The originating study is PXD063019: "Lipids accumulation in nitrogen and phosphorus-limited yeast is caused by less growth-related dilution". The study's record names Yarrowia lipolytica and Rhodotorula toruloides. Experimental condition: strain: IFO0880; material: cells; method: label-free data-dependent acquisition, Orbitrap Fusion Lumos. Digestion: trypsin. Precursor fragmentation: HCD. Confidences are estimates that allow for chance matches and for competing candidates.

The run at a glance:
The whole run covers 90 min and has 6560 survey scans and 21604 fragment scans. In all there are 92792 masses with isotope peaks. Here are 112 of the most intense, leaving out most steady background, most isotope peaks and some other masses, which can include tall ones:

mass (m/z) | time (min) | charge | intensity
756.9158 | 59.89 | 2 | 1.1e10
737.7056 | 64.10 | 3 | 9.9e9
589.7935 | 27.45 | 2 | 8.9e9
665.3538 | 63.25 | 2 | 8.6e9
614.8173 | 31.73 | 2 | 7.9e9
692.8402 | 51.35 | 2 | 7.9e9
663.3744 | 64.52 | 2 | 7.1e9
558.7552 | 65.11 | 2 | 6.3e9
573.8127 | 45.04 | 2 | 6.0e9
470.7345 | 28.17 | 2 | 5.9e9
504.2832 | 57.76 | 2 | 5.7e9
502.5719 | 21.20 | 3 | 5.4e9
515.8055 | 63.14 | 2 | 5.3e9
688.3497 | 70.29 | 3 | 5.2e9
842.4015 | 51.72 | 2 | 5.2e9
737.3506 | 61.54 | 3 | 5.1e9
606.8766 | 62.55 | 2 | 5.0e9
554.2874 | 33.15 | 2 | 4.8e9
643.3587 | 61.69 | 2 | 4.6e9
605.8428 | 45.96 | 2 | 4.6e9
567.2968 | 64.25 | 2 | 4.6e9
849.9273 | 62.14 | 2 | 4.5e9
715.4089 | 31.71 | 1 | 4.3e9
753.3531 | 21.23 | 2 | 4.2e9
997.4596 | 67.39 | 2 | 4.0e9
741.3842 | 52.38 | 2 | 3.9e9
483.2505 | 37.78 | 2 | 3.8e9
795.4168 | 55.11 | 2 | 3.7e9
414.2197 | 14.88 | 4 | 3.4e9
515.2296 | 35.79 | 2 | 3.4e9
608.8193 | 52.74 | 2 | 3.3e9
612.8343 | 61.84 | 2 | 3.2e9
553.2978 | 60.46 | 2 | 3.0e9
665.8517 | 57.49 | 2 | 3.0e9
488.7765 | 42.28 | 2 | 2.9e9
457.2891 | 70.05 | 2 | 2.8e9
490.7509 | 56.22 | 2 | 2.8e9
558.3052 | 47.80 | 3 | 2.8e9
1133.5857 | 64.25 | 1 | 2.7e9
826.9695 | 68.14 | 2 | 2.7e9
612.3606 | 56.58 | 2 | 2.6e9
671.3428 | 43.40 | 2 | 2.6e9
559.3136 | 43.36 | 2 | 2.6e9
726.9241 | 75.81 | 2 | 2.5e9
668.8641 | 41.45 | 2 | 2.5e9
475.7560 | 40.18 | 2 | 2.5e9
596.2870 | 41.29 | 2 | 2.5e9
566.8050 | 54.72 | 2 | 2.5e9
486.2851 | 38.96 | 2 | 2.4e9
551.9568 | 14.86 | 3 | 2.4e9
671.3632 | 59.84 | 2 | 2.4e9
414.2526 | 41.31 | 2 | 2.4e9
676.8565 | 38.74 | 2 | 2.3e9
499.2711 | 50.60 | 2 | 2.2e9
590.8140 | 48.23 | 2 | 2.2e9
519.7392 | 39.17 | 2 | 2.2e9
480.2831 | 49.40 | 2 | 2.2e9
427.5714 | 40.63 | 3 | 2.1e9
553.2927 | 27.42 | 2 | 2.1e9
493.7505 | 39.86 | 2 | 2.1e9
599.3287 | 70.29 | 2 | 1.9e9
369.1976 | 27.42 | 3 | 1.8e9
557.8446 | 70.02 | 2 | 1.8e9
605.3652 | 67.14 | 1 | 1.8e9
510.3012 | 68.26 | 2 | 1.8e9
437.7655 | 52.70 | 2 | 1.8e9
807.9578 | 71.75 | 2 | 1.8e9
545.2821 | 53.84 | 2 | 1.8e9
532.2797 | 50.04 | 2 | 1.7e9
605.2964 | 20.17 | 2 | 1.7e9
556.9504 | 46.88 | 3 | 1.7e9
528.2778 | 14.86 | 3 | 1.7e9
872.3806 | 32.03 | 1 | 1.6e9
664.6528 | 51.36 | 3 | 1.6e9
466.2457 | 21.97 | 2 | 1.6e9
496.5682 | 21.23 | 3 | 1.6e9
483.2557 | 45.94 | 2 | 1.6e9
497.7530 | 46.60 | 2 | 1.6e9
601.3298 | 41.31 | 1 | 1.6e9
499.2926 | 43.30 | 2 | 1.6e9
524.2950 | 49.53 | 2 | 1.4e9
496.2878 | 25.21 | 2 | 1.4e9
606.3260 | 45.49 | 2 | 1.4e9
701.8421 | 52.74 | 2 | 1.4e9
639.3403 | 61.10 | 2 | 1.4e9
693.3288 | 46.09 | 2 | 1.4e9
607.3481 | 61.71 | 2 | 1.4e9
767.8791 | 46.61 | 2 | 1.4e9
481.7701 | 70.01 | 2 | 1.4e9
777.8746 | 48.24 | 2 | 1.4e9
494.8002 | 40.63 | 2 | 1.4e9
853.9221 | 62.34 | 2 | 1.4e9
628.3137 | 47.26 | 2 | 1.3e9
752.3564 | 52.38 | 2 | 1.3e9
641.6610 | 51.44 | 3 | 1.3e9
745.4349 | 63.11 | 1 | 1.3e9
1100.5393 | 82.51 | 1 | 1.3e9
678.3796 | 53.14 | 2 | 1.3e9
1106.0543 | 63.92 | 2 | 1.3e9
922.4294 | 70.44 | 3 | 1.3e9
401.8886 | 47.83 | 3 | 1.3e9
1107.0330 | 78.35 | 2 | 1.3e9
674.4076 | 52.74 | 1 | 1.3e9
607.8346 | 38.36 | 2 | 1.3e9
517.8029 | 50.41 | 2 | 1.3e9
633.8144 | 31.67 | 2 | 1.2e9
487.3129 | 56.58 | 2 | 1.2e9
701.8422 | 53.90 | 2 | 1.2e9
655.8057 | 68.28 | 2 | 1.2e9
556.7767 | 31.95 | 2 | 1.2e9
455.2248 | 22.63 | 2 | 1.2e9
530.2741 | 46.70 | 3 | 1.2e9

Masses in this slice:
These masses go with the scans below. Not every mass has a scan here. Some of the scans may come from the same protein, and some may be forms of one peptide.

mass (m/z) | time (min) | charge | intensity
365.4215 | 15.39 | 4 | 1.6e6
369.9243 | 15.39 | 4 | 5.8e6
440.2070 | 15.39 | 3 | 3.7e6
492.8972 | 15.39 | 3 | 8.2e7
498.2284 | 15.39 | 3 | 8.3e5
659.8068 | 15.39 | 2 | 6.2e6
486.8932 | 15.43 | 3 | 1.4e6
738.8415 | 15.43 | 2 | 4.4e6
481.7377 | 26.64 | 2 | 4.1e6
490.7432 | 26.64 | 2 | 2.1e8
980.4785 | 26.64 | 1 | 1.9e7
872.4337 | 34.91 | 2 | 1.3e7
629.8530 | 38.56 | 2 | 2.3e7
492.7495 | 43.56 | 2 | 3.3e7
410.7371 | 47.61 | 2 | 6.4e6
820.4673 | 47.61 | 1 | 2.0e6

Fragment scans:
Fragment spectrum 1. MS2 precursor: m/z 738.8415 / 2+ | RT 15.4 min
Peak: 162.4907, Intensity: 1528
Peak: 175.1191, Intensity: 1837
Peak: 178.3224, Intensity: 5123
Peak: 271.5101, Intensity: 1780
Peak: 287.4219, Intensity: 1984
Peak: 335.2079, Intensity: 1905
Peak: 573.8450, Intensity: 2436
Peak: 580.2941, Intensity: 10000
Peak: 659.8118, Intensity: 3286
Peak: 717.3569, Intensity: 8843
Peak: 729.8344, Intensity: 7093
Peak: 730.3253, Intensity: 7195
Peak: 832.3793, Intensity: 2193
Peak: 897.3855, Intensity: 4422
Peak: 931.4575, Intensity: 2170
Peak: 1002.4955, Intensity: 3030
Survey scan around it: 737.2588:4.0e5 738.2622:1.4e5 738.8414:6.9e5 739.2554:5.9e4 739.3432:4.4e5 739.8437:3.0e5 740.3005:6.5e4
Candidate sequences:
1. GTAMNAVDHPHGGGR - 0.99
Ions assigned: 175.1191 y1; 580.2941 y6; 659.8118 y13^2; 717.3569 y7; 729.8344 precursor-18^2; 730.3253 precursor-17^2; 832.3793 y8; 897.3855 b9; 931.4575 y9; 1002.4955 y10

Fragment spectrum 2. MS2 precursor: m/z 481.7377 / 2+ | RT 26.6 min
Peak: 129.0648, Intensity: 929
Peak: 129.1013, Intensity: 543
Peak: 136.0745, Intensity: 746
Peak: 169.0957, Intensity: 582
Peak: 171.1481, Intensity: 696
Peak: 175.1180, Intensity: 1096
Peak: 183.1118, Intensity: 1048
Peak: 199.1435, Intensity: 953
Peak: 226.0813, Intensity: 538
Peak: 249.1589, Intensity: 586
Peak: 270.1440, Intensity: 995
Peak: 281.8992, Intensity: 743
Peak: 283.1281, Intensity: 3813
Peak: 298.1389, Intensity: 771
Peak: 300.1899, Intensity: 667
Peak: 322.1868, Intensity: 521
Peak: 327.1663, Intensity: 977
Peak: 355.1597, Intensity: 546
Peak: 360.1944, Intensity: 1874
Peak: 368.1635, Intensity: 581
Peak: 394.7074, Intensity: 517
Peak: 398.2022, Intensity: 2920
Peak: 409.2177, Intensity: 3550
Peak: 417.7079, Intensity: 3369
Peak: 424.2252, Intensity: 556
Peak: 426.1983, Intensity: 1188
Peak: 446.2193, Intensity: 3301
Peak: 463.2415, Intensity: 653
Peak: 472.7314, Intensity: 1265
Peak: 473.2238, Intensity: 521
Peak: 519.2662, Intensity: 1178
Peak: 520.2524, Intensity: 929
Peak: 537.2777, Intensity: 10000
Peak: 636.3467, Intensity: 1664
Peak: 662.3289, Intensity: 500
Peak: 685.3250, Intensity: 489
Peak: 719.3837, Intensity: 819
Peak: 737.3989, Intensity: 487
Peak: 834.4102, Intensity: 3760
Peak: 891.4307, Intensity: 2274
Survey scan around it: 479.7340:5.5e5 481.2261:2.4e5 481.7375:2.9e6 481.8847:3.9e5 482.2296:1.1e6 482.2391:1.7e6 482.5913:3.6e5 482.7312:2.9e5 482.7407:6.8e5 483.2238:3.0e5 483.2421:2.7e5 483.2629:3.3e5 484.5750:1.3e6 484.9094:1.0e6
Candidate sequences:
1. AGD[-18.0106]TVQSFR - 0.50
2. AGDT[-18.0106]VQSFR - 0.40
The doubt is over which residue is modified.
Ions assigned, taking the likeliest candidate: 129.0648 b2; 175.1180 y1; 226.0813 b3; 298.1389 int. D[-18.0106]TV; 322.1868 y2; 355.1597 int. GD[-18.0106]TV; 360.1944 y6-18^2; 398.2022 a5; 409.2177 y3; 417.7079 y7^2; 426.1983 b5; 446.2193 y8^2; 472.7314 precursor-18^2; 473.2238 precursor-17^2; 519.2662 y4-18; 520.2524 y4-17; 537.2777 y4; 636.3467 y5; 719.3837 y6-18; 737.3989 y6; 834.4102 y7; 891.4307 y8

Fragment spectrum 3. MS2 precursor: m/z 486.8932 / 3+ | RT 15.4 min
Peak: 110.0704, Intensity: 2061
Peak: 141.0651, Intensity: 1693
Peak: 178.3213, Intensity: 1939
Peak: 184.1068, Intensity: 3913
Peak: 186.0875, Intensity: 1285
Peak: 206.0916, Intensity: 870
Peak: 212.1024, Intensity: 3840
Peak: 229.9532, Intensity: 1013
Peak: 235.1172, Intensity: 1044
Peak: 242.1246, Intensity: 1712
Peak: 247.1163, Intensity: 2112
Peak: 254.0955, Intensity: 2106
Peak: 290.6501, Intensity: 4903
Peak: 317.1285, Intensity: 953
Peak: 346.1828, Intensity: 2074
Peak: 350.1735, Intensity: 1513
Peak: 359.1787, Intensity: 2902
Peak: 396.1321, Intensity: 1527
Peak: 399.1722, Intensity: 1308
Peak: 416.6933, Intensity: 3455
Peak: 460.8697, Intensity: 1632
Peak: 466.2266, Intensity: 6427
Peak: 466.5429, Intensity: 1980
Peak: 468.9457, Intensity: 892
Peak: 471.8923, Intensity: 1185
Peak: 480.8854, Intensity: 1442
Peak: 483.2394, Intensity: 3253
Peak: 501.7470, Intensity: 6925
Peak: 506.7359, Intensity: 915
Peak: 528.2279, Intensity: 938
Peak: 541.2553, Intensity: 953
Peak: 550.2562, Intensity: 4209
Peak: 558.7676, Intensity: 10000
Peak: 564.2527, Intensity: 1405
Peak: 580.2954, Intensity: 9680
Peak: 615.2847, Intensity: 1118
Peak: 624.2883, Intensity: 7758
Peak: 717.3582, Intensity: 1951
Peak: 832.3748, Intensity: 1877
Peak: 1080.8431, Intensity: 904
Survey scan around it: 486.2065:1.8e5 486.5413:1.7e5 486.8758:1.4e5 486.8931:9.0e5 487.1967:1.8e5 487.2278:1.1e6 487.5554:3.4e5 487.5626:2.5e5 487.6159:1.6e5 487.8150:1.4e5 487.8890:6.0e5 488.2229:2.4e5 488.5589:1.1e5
Compared with scan 1, this peptide measures about 18.01 Da lighter. The peaks in common include scan 1's y6, y7 and y8.
Candidate sequences:
1. GT[-18.0106]AMNAVDHPHGGGR - 0.85
Ions assigned: 110.0704 imm(H); 141.0651 b2; 184.1068 a3; 186.0875 int. NA; 212.1024 b3; 235.1172 int. HP; 242.1246 y5^2; 290.6501 y6^2; 317.1285 int. AMN; 346.1828 y4; 359.1787 y7^2; 416.6933 y8^2; 466.2266 y9^2; 480.8854 precursor-18^3; 483.2394 y5; 501.7470 y10^2; 528.2279 b6; 550.2562 y11-17^2; 558.7676 y11^2; 580.2954 y6; 615.2847 y12-18^2; 624.2883 y12^2; 717.3582 y7; 832.3748 y8

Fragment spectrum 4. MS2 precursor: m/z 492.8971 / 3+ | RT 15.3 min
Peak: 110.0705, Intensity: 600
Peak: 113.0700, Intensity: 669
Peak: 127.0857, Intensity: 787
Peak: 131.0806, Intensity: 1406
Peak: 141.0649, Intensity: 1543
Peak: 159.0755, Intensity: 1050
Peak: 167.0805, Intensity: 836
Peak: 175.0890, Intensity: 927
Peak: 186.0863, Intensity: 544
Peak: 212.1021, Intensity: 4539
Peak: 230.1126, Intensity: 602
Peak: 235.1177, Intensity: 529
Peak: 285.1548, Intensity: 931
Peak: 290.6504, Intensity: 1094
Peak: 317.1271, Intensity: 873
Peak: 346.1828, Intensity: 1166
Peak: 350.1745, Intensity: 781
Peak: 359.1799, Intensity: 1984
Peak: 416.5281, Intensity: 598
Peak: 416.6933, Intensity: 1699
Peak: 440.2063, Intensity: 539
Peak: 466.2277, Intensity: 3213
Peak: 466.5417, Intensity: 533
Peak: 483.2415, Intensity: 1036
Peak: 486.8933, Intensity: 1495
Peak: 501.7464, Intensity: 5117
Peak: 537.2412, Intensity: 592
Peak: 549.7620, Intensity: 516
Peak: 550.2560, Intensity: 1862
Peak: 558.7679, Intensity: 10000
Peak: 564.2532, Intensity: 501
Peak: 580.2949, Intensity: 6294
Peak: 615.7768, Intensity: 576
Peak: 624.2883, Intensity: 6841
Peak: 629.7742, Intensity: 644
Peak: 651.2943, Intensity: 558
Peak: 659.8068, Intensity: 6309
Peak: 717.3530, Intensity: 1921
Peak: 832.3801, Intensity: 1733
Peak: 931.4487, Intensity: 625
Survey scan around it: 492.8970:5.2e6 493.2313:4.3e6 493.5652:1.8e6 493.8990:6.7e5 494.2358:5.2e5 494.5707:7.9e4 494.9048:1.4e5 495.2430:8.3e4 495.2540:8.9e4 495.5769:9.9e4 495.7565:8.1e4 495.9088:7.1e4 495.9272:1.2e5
The same neutral mass as scan 1, in a different charge state and at about the same time. Recurring here: scan 1's y6, y7, y8, y9 and y13^2.
Candidate sequences:
1. GTAMNAVDHPHGGGR - 0.99
Ions assigned: 110.0705 imm(H); 131.0806 a2; 141.0649 b2-18; 159.0755 b2; 186.0863 int. NA; 212.1021 b3-18; 230.1126 b3; 235.1177 int. HP; 285.1548 int. NAV; 290.6504 y6^2; 317.1271 int. AMN; 346.1828 y4; 359.1799 y7^2; 416.5281 y12^3; 416.6933 y8^2; 440.2063 y13^3; 466.2277 y9^2; 483.2415 y5; 486.8933 precursor-18^3; 501.7464 y10^2; 549.7620 y11-18^2; 550.2560 y11-17^2; 558.7679 y11^2; 580.2949 y6; 615.7768 y12-17^2; 624.2883 y12^2; 651.2943 y13-17^2; 659.8068 y13^2; 717.3530 y7; 832.3801 y8; 931.4487 y9

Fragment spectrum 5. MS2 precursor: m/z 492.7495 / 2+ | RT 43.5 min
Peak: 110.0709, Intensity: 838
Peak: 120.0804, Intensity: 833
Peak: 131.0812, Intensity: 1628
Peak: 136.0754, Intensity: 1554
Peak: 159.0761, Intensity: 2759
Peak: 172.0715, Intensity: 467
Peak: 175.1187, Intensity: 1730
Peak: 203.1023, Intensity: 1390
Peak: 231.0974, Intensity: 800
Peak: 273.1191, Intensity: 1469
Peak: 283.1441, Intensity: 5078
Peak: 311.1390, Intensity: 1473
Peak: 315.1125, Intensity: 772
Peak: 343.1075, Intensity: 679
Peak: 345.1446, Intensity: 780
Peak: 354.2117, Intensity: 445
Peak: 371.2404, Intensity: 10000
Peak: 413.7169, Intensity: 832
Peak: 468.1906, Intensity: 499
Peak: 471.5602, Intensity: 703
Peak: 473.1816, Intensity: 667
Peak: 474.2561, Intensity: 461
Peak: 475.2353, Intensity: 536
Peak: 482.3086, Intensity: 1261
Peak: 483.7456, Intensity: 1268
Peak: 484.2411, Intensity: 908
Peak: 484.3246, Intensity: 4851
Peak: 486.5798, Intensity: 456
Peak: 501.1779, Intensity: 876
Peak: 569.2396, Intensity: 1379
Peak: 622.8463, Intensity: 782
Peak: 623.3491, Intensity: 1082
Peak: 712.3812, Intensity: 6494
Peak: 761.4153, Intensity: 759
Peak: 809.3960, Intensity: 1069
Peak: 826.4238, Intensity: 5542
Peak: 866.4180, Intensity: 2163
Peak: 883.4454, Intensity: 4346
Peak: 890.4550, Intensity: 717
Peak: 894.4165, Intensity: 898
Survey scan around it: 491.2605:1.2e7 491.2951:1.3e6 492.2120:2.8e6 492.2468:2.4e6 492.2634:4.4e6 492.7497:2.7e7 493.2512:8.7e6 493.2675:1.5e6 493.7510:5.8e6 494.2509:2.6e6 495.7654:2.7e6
Candidate sequences:
1. TGNC[+125.0477]LPVR - 0.99
Ions assigned: 131.0812 a2; 159.0761 b2; 172.0715 int. GN; 175.1187 y1; 273.1191 b3; 315.1125 int. NC[+125.0477]-28; 343.1075 int. NC[+125.0477]; 354.2117 y3-17; 371.2404 y3; 413.7169 y6^2; 473.1816 a4; 483.7456 precursor-18^2; 484.2411 precursor-17^2; 484.3246 y4; 501.1779 b4; 712.3812 y5; 809.3960 y6-17; 826.4238 y6; 866.4180 y7-17; 883.4454 y7

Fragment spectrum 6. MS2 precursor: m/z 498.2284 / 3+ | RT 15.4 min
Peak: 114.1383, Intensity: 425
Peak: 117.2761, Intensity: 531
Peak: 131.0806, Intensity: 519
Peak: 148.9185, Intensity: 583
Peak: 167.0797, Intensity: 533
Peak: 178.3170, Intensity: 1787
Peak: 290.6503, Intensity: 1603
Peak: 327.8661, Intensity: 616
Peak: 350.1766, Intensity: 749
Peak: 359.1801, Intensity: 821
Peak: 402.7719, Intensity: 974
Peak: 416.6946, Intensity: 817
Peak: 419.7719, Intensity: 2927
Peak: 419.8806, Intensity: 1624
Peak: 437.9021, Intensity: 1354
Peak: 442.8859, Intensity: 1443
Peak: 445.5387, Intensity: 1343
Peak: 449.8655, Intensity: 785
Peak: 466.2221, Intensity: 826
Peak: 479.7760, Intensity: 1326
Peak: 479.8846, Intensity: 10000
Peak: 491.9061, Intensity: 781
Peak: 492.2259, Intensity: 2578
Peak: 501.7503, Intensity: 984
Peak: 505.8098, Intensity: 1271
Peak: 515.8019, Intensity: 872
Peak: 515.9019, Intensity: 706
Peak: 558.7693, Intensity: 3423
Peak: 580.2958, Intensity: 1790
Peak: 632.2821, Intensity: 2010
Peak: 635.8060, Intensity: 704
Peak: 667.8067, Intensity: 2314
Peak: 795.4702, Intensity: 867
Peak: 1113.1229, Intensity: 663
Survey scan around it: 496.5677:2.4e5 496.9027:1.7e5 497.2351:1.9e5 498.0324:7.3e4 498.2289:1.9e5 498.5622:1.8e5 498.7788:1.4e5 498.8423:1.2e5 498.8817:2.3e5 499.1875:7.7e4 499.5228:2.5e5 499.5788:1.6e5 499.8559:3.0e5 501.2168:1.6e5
Relative to scan 4, this peptide measures about 15.99 Da heavier. Recurring here: scan 4's y6, y6^2, y7^2, y8^2, y9^2, y10^2 and y11^2. Shifted by that mass, divided by the ion's charge: that scan's y12^2 to 632.2821, y13^2 to 667.8067, y13^3 to 445.5387.
Candidate sequences:
1. GTAM[+15.9949]NAVDHPHGGGR - 0.99
Ions assigned: 131.0806 a2; 290.6503 y6^2; 359.1801 y7^2; 416.6946 y8^2; 445.5387 y13^3; 466.2221 y9^2; 492.2259 precursor-18^3; 501.7503 y10^2; 558.7693 y11^2; 580.2958 y6; 632.2821 y12^2; 635.8060 y13-64^2; 667.8067 y13^2

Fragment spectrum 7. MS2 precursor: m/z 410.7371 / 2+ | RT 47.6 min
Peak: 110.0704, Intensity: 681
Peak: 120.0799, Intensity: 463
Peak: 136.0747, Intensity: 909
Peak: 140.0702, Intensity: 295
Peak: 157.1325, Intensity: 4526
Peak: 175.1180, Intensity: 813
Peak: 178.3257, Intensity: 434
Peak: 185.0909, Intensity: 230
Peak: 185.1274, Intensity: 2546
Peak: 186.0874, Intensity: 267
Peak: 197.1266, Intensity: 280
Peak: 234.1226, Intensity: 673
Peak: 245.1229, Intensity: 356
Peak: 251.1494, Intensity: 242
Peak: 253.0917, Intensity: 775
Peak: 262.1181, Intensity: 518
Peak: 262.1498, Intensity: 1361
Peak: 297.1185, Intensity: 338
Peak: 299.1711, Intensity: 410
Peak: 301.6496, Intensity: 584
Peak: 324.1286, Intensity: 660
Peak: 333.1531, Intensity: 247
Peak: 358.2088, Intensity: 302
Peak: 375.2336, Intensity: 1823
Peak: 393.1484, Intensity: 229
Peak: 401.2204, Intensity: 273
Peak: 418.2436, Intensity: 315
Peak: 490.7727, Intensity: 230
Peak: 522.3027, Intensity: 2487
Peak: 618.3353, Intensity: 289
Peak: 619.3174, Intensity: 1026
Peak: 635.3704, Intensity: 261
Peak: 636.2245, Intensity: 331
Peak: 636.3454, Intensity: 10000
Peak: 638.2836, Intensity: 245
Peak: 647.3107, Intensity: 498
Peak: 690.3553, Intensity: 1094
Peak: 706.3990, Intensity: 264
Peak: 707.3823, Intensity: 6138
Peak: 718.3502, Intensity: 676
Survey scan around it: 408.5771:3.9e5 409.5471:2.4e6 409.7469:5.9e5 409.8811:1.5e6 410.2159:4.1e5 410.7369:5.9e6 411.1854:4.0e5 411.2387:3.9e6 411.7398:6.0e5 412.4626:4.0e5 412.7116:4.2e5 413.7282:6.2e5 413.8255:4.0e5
Candidate sequences:
1. LANFLSR - 0.98
Ions assigned: 120.0799 imm(F); 157.1325 a2; 175.1180 y1; 185.1274 b2; 186.0874 int. AN; 234.1226 int. NF-28; 245.1229 y2-17; 262.1181 int. NF; 262.1498 y2; 299.1711 b3; 333.1531 int. ANF; 358.2088 y3-17; 375.2336 y3; 522.3027 y4; 618.3353 y5-18; 619.3174 y5-17; 636.3454 y5; 690.3553 y6-17; 707.3823 y6

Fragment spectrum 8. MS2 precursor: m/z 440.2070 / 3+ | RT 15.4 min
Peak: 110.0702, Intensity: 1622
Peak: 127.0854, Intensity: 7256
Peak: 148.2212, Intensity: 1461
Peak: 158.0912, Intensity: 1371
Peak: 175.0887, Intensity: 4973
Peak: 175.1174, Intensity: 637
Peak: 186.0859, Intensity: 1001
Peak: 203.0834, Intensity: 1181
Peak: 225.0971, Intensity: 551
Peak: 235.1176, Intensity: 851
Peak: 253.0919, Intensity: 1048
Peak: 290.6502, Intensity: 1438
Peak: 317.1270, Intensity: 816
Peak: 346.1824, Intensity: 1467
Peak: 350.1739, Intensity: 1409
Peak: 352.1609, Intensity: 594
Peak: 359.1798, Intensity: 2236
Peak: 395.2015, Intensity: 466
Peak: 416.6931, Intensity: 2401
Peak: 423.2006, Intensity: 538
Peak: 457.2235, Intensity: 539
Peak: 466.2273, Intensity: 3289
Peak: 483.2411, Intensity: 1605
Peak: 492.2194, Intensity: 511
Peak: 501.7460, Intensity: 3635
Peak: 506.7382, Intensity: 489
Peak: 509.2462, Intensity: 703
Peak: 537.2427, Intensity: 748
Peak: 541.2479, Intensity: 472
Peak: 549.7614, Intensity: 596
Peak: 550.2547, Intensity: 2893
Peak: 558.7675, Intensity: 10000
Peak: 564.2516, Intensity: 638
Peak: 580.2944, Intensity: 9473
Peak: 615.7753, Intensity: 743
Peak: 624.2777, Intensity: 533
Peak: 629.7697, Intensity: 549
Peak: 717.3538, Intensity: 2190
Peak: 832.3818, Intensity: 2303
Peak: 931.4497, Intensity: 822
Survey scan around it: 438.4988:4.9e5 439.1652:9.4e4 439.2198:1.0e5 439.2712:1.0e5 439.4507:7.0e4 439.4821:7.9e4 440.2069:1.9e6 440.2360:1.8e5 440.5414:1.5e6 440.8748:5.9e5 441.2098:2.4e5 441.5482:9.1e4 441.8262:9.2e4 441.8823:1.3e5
Relative to scan 1, this peptide measures about 158.07 Da lighter. The two peak together, so the shorter may have broken off the longer in the ion source. Recurring here: scan 1's y1, y6, y7, y8 and y9.
Candidate sequences:
1. AMNAVDHPHGGGR - 0.99
Ions assigned: 110.0702 imm(H); 158.0912 y1-17; 175.0887 a2; 175.1174 y1; 186.0859 int. NA; 203.0834 b2; 225.0971 int. DH-28; 235.1176 int. HP; 253.0919 int. DH; 290.6502 y6^2; 317.1270 b3; 346.1824 y4; 352.1609 int. VDH; 359.1798 y7^2; 416.6931 y8^2; 423.2006 int. AVDH; 457.2235 y9-18^2; 466.2273 y9^2; 483.2411 y5; 501.7460 y10^2; 549.7614 y11-18^2; 550.2547 y11-17^2; 558.7675 y11^2; 580.2944 y6; 615.7753 y12-17^2; 717.3538 y7; 832.3818 y8; 931.4497 y9

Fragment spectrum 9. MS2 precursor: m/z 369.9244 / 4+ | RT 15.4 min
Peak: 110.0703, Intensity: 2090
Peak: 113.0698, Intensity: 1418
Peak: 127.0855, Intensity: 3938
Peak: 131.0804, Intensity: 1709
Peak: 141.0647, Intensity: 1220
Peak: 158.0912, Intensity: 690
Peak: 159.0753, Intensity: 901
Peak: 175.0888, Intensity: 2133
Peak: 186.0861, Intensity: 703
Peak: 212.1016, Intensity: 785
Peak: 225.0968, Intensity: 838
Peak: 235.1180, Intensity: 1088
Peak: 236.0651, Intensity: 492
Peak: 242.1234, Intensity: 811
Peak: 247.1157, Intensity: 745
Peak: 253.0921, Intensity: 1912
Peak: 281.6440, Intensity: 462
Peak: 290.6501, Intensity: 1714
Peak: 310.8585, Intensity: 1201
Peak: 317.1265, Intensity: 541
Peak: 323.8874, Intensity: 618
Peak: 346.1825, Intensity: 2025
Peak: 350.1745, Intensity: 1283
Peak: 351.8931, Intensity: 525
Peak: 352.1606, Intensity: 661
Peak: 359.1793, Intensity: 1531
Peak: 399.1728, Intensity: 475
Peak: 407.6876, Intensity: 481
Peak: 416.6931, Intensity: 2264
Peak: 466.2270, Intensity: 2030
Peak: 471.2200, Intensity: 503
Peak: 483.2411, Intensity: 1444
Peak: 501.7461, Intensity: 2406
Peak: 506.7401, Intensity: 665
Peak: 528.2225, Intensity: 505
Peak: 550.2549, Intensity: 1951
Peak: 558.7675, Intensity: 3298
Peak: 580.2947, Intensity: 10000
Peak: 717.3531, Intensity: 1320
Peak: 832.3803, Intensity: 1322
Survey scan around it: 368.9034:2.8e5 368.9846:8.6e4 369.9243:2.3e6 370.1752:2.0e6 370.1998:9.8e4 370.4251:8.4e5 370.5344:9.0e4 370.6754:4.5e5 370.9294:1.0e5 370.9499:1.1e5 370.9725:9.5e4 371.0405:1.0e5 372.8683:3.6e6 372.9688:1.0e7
Same neutral mass as scan 1, at another charge and at about the same time. The peaks in common include scan 1's y6, y7 and y8.
Candidate sequences:
1. GTAMNAVDHPHGGGR - 0.99
Ions assigned: 110.0703 imm(H); 131.0804 a2; 141.0647 b2-18; 158.0912 y1-17; 159.0753 b2; 186.0861 int. NA; 212.1016 b3-18; 225.0968 int. DH-28; 235.1180 int. HP; 242.1234 y5^2; 253.0921 int. DH; 290.6501 y6^2; 317.1265 int. AMN; 346.1825 y4; 352.1606 int. VDH; 359.1793 y7^2; 407.6876 y8-18^2; 416.6931 y8^2; 466.2270 y9^2; 483.2411 y5; 501.7461 y10^2; 528.2225 b6-18; 550.2549 y11-17^2; 558.7675 y11^2; 580.2947 y6; 717.3531 y7; 832.3803 y8

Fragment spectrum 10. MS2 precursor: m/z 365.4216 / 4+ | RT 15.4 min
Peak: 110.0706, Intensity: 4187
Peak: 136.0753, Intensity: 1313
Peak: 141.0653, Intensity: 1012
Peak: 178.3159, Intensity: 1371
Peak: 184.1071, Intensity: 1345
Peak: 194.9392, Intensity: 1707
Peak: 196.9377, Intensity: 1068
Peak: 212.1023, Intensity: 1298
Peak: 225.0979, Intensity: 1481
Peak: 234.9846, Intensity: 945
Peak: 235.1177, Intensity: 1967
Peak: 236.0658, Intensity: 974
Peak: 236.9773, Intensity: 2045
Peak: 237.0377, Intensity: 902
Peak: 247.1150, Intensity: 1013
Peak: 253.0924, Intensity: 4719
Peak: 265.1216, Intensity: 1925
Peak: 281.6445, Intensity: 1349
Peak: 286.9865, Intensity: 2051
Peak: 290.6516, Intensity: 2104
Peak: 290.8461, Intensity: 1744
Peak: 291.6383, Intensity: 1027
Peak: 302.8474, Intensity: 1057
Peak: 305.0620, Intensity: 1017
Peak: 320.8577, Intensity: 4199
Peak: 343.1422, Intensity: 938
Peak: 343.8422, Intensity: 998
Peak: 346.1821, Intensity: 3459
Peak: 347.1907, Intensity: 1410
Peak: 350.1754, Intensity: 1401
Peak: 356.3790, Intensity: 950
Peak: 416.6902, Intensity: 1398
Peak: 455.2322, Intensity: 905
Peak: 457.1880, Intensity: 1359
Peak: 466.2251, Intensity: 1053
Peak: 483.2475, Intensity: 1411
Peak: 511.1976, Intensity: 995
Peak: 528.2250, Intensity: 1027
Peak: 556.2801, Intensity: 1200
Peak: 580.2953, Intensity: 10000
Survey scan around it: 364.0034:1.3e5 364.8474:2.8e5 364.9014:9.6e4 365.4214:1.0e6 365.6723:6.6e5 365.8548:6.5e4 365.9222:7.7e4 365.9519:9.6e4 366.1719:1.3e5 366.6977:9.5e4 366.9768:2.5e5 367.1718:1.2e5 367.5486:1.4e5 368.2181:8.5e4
Same neutral mass as scan 3, in a different charge state and at about the same time. The peaks in common include scan 3's b3, b6, y4, y5, y6, y6^2, y8^2 and y9^2.
Candidate sequences:
1. GT[-18.0106]AMNAVDHPHGGGR - 0.80
Ions assigned: 110.0706 imm(H); 141.0653 b2; 184.1071 a3; 212.1023 b3; 225.0979 int. DH-28; 235.1177 int. HP; 253.0924 int. DH; 290.6516 y6^2; 343.1422 b4; 346.1821 y4; 416.6902 y8^2; 457.1880 b5; 466.2251 y9^2; 483.2475 y5; 511.1976 b6-17; 528.2250 b6; 580.2953 y6

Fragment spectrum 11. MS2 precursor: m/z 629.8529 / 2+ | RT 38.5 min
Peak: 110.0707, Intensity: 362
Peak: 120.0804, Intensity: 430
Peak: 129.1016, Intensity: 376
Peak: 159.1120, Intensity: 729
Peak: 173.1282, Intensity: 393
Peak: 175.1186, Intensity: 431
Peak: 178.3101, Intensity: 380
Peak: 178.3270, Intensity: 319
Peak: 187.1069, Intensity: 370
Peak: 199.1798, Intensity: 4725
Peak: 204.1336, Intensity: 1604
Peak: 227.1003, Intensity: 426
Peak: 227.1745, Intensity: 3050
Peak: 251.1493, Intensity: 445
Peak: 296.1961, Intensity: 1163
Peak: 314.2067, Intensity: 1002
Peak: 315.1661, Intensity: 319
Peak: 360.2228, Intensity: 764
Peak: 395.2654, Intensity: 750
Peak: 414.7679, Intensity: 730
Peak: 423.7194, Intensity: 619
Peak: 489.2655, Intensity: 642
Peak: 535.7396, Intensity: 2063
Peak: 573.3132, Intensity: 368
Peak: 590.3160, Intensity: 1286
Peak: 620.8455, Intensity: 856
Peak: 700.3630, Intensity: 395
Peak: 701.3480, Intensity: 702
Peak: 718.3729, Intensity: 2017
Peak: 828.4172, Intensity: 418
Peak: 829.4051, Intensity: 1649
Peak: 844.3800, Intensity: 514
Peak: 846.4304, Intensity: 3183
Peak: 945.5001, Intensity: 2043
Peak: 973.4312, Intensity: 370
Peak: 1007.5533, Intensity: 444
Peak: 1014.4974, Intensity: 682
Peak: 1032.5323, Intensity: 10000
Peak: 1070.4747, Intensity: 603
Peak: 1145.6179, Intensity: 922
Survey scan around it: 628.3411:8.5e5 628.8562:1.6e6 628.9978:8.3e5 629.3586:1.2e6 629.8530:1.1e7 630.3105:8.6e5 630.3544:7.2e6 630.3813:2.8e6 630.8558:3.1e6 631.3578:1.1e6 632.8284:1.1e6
Candidate sequences:
1. ILSVQQTEGVGK - 0.99
Ions assigned: 129.1016 y1-18; 187.1069 y2-17; 199.1798 a2; 204.1336 y2; 227.1745 b2; 296.1961 b3-18; 314.2067 b3; 315.1661 int. SVQ; 360.2228 y4; 395.2654 b4-18; 423.7194 y8^2; 489.2655 y5; 573.3132 y11^2; 590.3160 y6; 620.8455 precursor-18^2; 700.3630 y7-18; 701.3480 y7-17; 718.3729 y7; 828.4172 y8-18; 829.4051 y8-17; 846.4304 y8; 945.5001 y9; 1032.5323 y10; 1145.6179 y11

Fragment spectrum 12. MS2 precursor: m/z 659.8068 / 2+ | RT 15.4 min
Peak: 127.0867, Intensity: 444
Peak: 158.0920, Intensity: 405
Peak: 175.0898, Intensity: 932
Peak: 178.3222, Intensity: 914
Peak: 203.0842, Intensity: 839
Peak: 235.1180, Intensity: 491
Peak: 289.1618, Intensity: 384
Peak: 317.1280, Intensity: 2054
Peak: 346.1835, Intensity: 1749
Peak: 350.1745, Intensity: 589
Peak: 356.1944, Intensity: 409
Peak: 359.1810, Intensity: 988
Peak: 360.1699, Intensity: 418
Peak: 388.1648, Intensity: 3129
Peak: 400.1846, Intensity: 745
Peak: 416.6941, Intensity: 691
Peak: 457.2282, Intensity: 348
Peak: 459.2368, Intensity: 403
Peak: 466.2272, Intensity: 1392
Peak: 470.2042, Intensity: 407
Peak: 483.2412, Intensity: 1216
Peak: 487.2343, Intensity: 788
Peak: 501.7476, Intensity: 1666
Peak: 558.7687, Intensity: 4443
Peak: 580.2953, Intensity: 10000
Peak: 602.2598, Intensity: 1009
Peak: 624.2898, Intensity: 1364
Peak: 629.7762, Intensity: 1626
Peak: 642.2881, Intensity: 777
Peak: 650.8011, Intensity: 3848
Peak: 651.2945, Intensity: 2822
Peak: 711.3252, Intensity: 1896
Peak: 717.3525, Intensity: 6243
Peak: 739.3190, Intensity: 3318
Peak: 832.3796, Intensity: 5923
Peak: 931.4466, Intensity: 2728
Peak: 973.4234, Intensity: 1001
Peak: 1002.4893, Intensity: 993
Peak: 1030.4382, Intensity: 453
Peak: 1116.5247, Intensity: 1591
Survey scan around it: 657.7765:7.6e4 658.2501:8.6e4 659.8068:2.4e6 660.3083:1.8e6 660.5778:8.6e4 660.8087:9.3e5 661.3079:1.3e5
Same neutral mass as scan 8, at another charge and at about the same time. Shared peaks include scan 8's y7, y7^2, y8, y8^2, y9, y9^2, y10^2 and y11^2.
Candidate sequences:
1. AMNAVDHPHGGGR - 0.99
Ions assigned: 158.0920 y1-17; 175.0898 a2; 203.0842 b2; 235.1180 int. HP; 289.1618 y3; 317.1280 b3; 346.1835 y4; 359.1810 y7^2; 360.1699 a4; 388.1648 b4; 400.1846 int. NAVD; 416.6941 y8^2; 457.2282 y9-18^2; 459.2368 a5; 466.2272 y9^2; 470.2042 b5-17; 483.2412 y5; 487.2343 b5; 501.7476 y10^2; 558.7687 y11^2; 580.2953 y6; 602.2598 b6; 624.2898 y12^2; 650.8011 precursor-18^2; 651.2945 precursor-17^2; 711.3252 a7; 717.3525 y7; 739.3190 b7; 832.3796 y8; 931.4466 y9; 973.4234 b9; 1002.4893 y10; 1116.5247 y11

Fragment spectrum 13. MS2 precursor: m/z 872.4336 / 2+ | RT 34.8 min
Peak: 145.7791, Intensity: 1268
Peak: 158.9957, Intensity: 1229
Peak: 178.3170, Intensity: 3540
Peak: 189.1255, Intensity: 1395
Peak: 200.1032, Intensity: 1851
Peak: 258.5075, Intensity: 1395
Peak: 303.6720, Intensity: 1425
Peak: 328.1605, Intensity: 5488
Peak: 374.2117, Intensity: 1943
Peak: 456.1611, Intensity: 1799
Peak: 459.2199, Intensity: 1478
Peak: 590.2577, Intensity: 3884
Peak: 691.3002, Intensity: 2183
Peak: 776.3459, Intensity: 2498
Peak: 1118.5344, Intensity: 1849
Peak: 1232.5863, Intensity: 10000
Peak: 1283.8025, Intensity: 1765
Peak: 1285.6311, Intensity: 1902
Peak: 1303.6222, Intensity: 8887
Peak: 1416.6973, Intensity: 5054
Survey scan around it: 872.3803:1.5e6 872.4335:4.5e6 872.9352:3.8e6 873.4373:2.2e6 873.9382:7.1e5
Candidate sequences:
1. AQQIAGGTQLSEADAQR - 0.90
Ions assigned: 200.1032 b2; 328.1605 b3; 374.2117 y3; 776.3459 y7; 1118.5344 y10; 1232.5863 y12; 1285.6311 y13-18; 1303.6222 y13; 1416.6973 y14

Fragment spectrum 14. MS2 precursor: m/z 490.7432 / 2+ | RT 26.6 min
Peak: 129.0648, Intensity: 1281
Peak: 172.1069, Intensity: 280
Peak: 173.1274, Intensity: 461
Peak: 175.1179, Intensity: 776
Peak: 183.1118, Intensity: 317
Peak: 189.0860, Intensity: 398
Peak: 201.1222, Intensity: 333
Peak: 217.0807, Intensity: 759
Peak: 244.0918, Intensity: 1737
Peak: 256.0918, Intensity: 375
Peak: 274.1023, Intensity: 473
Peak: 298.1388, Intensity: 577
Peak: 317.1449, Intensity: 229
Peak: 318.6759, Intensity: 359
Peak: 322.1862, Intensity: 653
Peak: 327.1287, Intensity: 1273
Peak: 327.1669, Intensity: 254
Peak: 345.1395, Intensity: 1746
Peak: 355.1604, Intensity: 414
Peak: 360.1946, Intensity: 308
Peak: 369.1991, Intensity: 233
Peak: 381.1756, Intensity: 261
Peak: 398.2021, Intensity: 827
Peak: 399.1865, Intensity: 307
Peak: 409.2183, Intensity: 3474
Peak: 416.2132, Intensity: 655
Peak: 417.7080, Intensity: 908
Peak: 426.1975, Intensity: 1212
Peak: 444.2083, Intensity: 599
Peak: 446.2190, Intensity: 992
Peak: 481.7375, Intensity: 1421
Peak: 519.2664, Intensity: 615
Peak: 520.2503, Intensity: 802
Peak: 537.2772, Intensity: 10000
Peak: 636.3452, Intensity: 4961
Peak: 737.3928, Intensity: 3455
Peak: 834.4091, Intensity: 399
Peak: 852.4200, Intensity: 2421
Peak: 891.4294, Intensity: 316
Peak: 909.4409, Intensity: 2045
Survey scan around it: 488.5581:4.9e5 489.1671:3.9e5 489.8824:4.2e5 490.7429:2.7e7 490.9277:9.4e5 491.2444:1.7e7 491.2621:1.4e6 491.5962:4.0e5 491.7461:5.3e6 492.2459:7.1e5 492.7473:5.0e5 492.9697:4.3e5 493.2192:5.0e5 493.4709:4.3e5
Candidate sequences:
1. AGDTVQSFR - 0.99
Ions assigned: 129.0648 b2; 173.1274 int. TV-28; 175.1179 y1; 183.1118 int. TV-18; 189.0860 int. DT-28; 201.1222 int. TV; 217.0807 int. DT; 244.0918 b3; 256.0918 int. GDT-18; 274.1023 int. GDT; 317.1449 a4; 318.6759 y5^2; 322.1862 y2; 327.1287 b4-18; 345.1395 b4; 360.1946 y6-18^2; 369.1991 y6^2; 409.2183 y3; 416.2132 a5; 417.7080 y7-18^2; 426.1975 b5-18; 444.2083 b5; 446.2190 y8-18^2; 481.7375 precursor-18^2; 519.2664 y4-18; 520.2503 y4-17; 537.2772 y4; 636.3452 y5; 737.3928 y6; 834.4091 y7-18; 852.4200 y7; 891.4294 y8-18; 909.4409 y8

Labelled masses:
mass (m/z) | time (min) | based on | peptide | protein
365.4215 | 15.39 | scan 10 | GT[-18.0106]AMNAVDHPHGGGR (uncertain) | Large ribosomal subunit protein uL2m (A0A0K3CFA8), if the peptide is right
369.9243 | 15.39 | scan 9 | GTAMNAVDHPHGGGR | Large ribosomal subunit protein uL2m (A0A0K3CFA8)
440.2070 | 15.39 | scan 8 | AMNAVDHPHGGGR | Large ribosomal subunit protein uL2m (A0A0K3CFA8)
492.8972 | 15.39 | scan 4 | GTAMNAVDHPHGGGR | Large ribosomal subunit protein uL2m (A0A0K3CFA8)
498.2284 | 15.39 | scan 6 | GTAM[+15.9949]NAVDHPHGGGR | Large ribosomal subunit protein uL2m (A0A0K3CFA8)
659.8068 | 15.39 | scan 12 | AMNAVDHPHGGGR | Large ribosomal subunit protein uL2m (A0A0K3CFA8)
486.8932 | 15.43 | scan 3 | GT[-18.0106]AMNAVDHPHGGGR | Large ribosomal subunit protein uL2m (A0A0K3CFA8)
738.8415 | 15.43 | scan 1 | GTAMNAVDHPHGGGR | Large ribosomal subunit protein uL2m (A0A0K3CFA8)
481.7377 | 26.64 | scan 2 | AGD[-18.0106]TVQSFR (site uncertain) | Large ribosomal subunit protein uL2m (A0A0K3CFA8)
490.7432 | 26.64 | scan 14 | AGDTVQSFR | Large ribosomal subunit protein uL2m (A0A0K3CFA8)
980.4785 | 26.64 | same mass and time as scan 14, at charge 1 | AGDTVQSFR | Large ribosomal subunit protein uL2m (A0A0K3CFA8)
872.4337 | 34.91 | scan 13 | AQQIAGGTQLSEADAQR | Chromatin remodeling complex subunit (A0A2T0A5F8)
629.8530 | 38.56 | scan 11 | ILSVQQTEGVGK | Chromatin remodeling complex subunit (A0A2T0A5F8)
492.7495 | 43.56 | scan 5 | TGNC[+125.0477]LPVR | Large ribosomal subunit protein uL2m (A0A0K3CFA8)
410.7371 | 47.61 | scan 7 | LANFLSR | Chromatin remodeling complex subunit (A0A2T0A5F8)
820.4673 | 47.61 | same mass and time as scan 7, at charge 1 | LANFLSR | Chromatin remodeling complex subunit (A0A2T0A5F8)

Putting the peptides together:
- Scans 1, 2, 3, 4, 5, 6, 8, 9, 12 and 14: 4 peptides of Large ribosomal subunit protein uL2m (FGENESH: predicted gene_8.105, A0A0K3CFA8). These scans cover residues 169-177, 244-251 and 343-357 of its 407 residues. Scan 10 may belong here too.
- Scans 7, 11 and 13: 3 peptides of Chromatin remodeling complex subunit (AAT19DRAFT_16000, A0A2T0A5F8). These scans cover residues 78-89, 746-752 and 1733-1749 of its 1986 residues.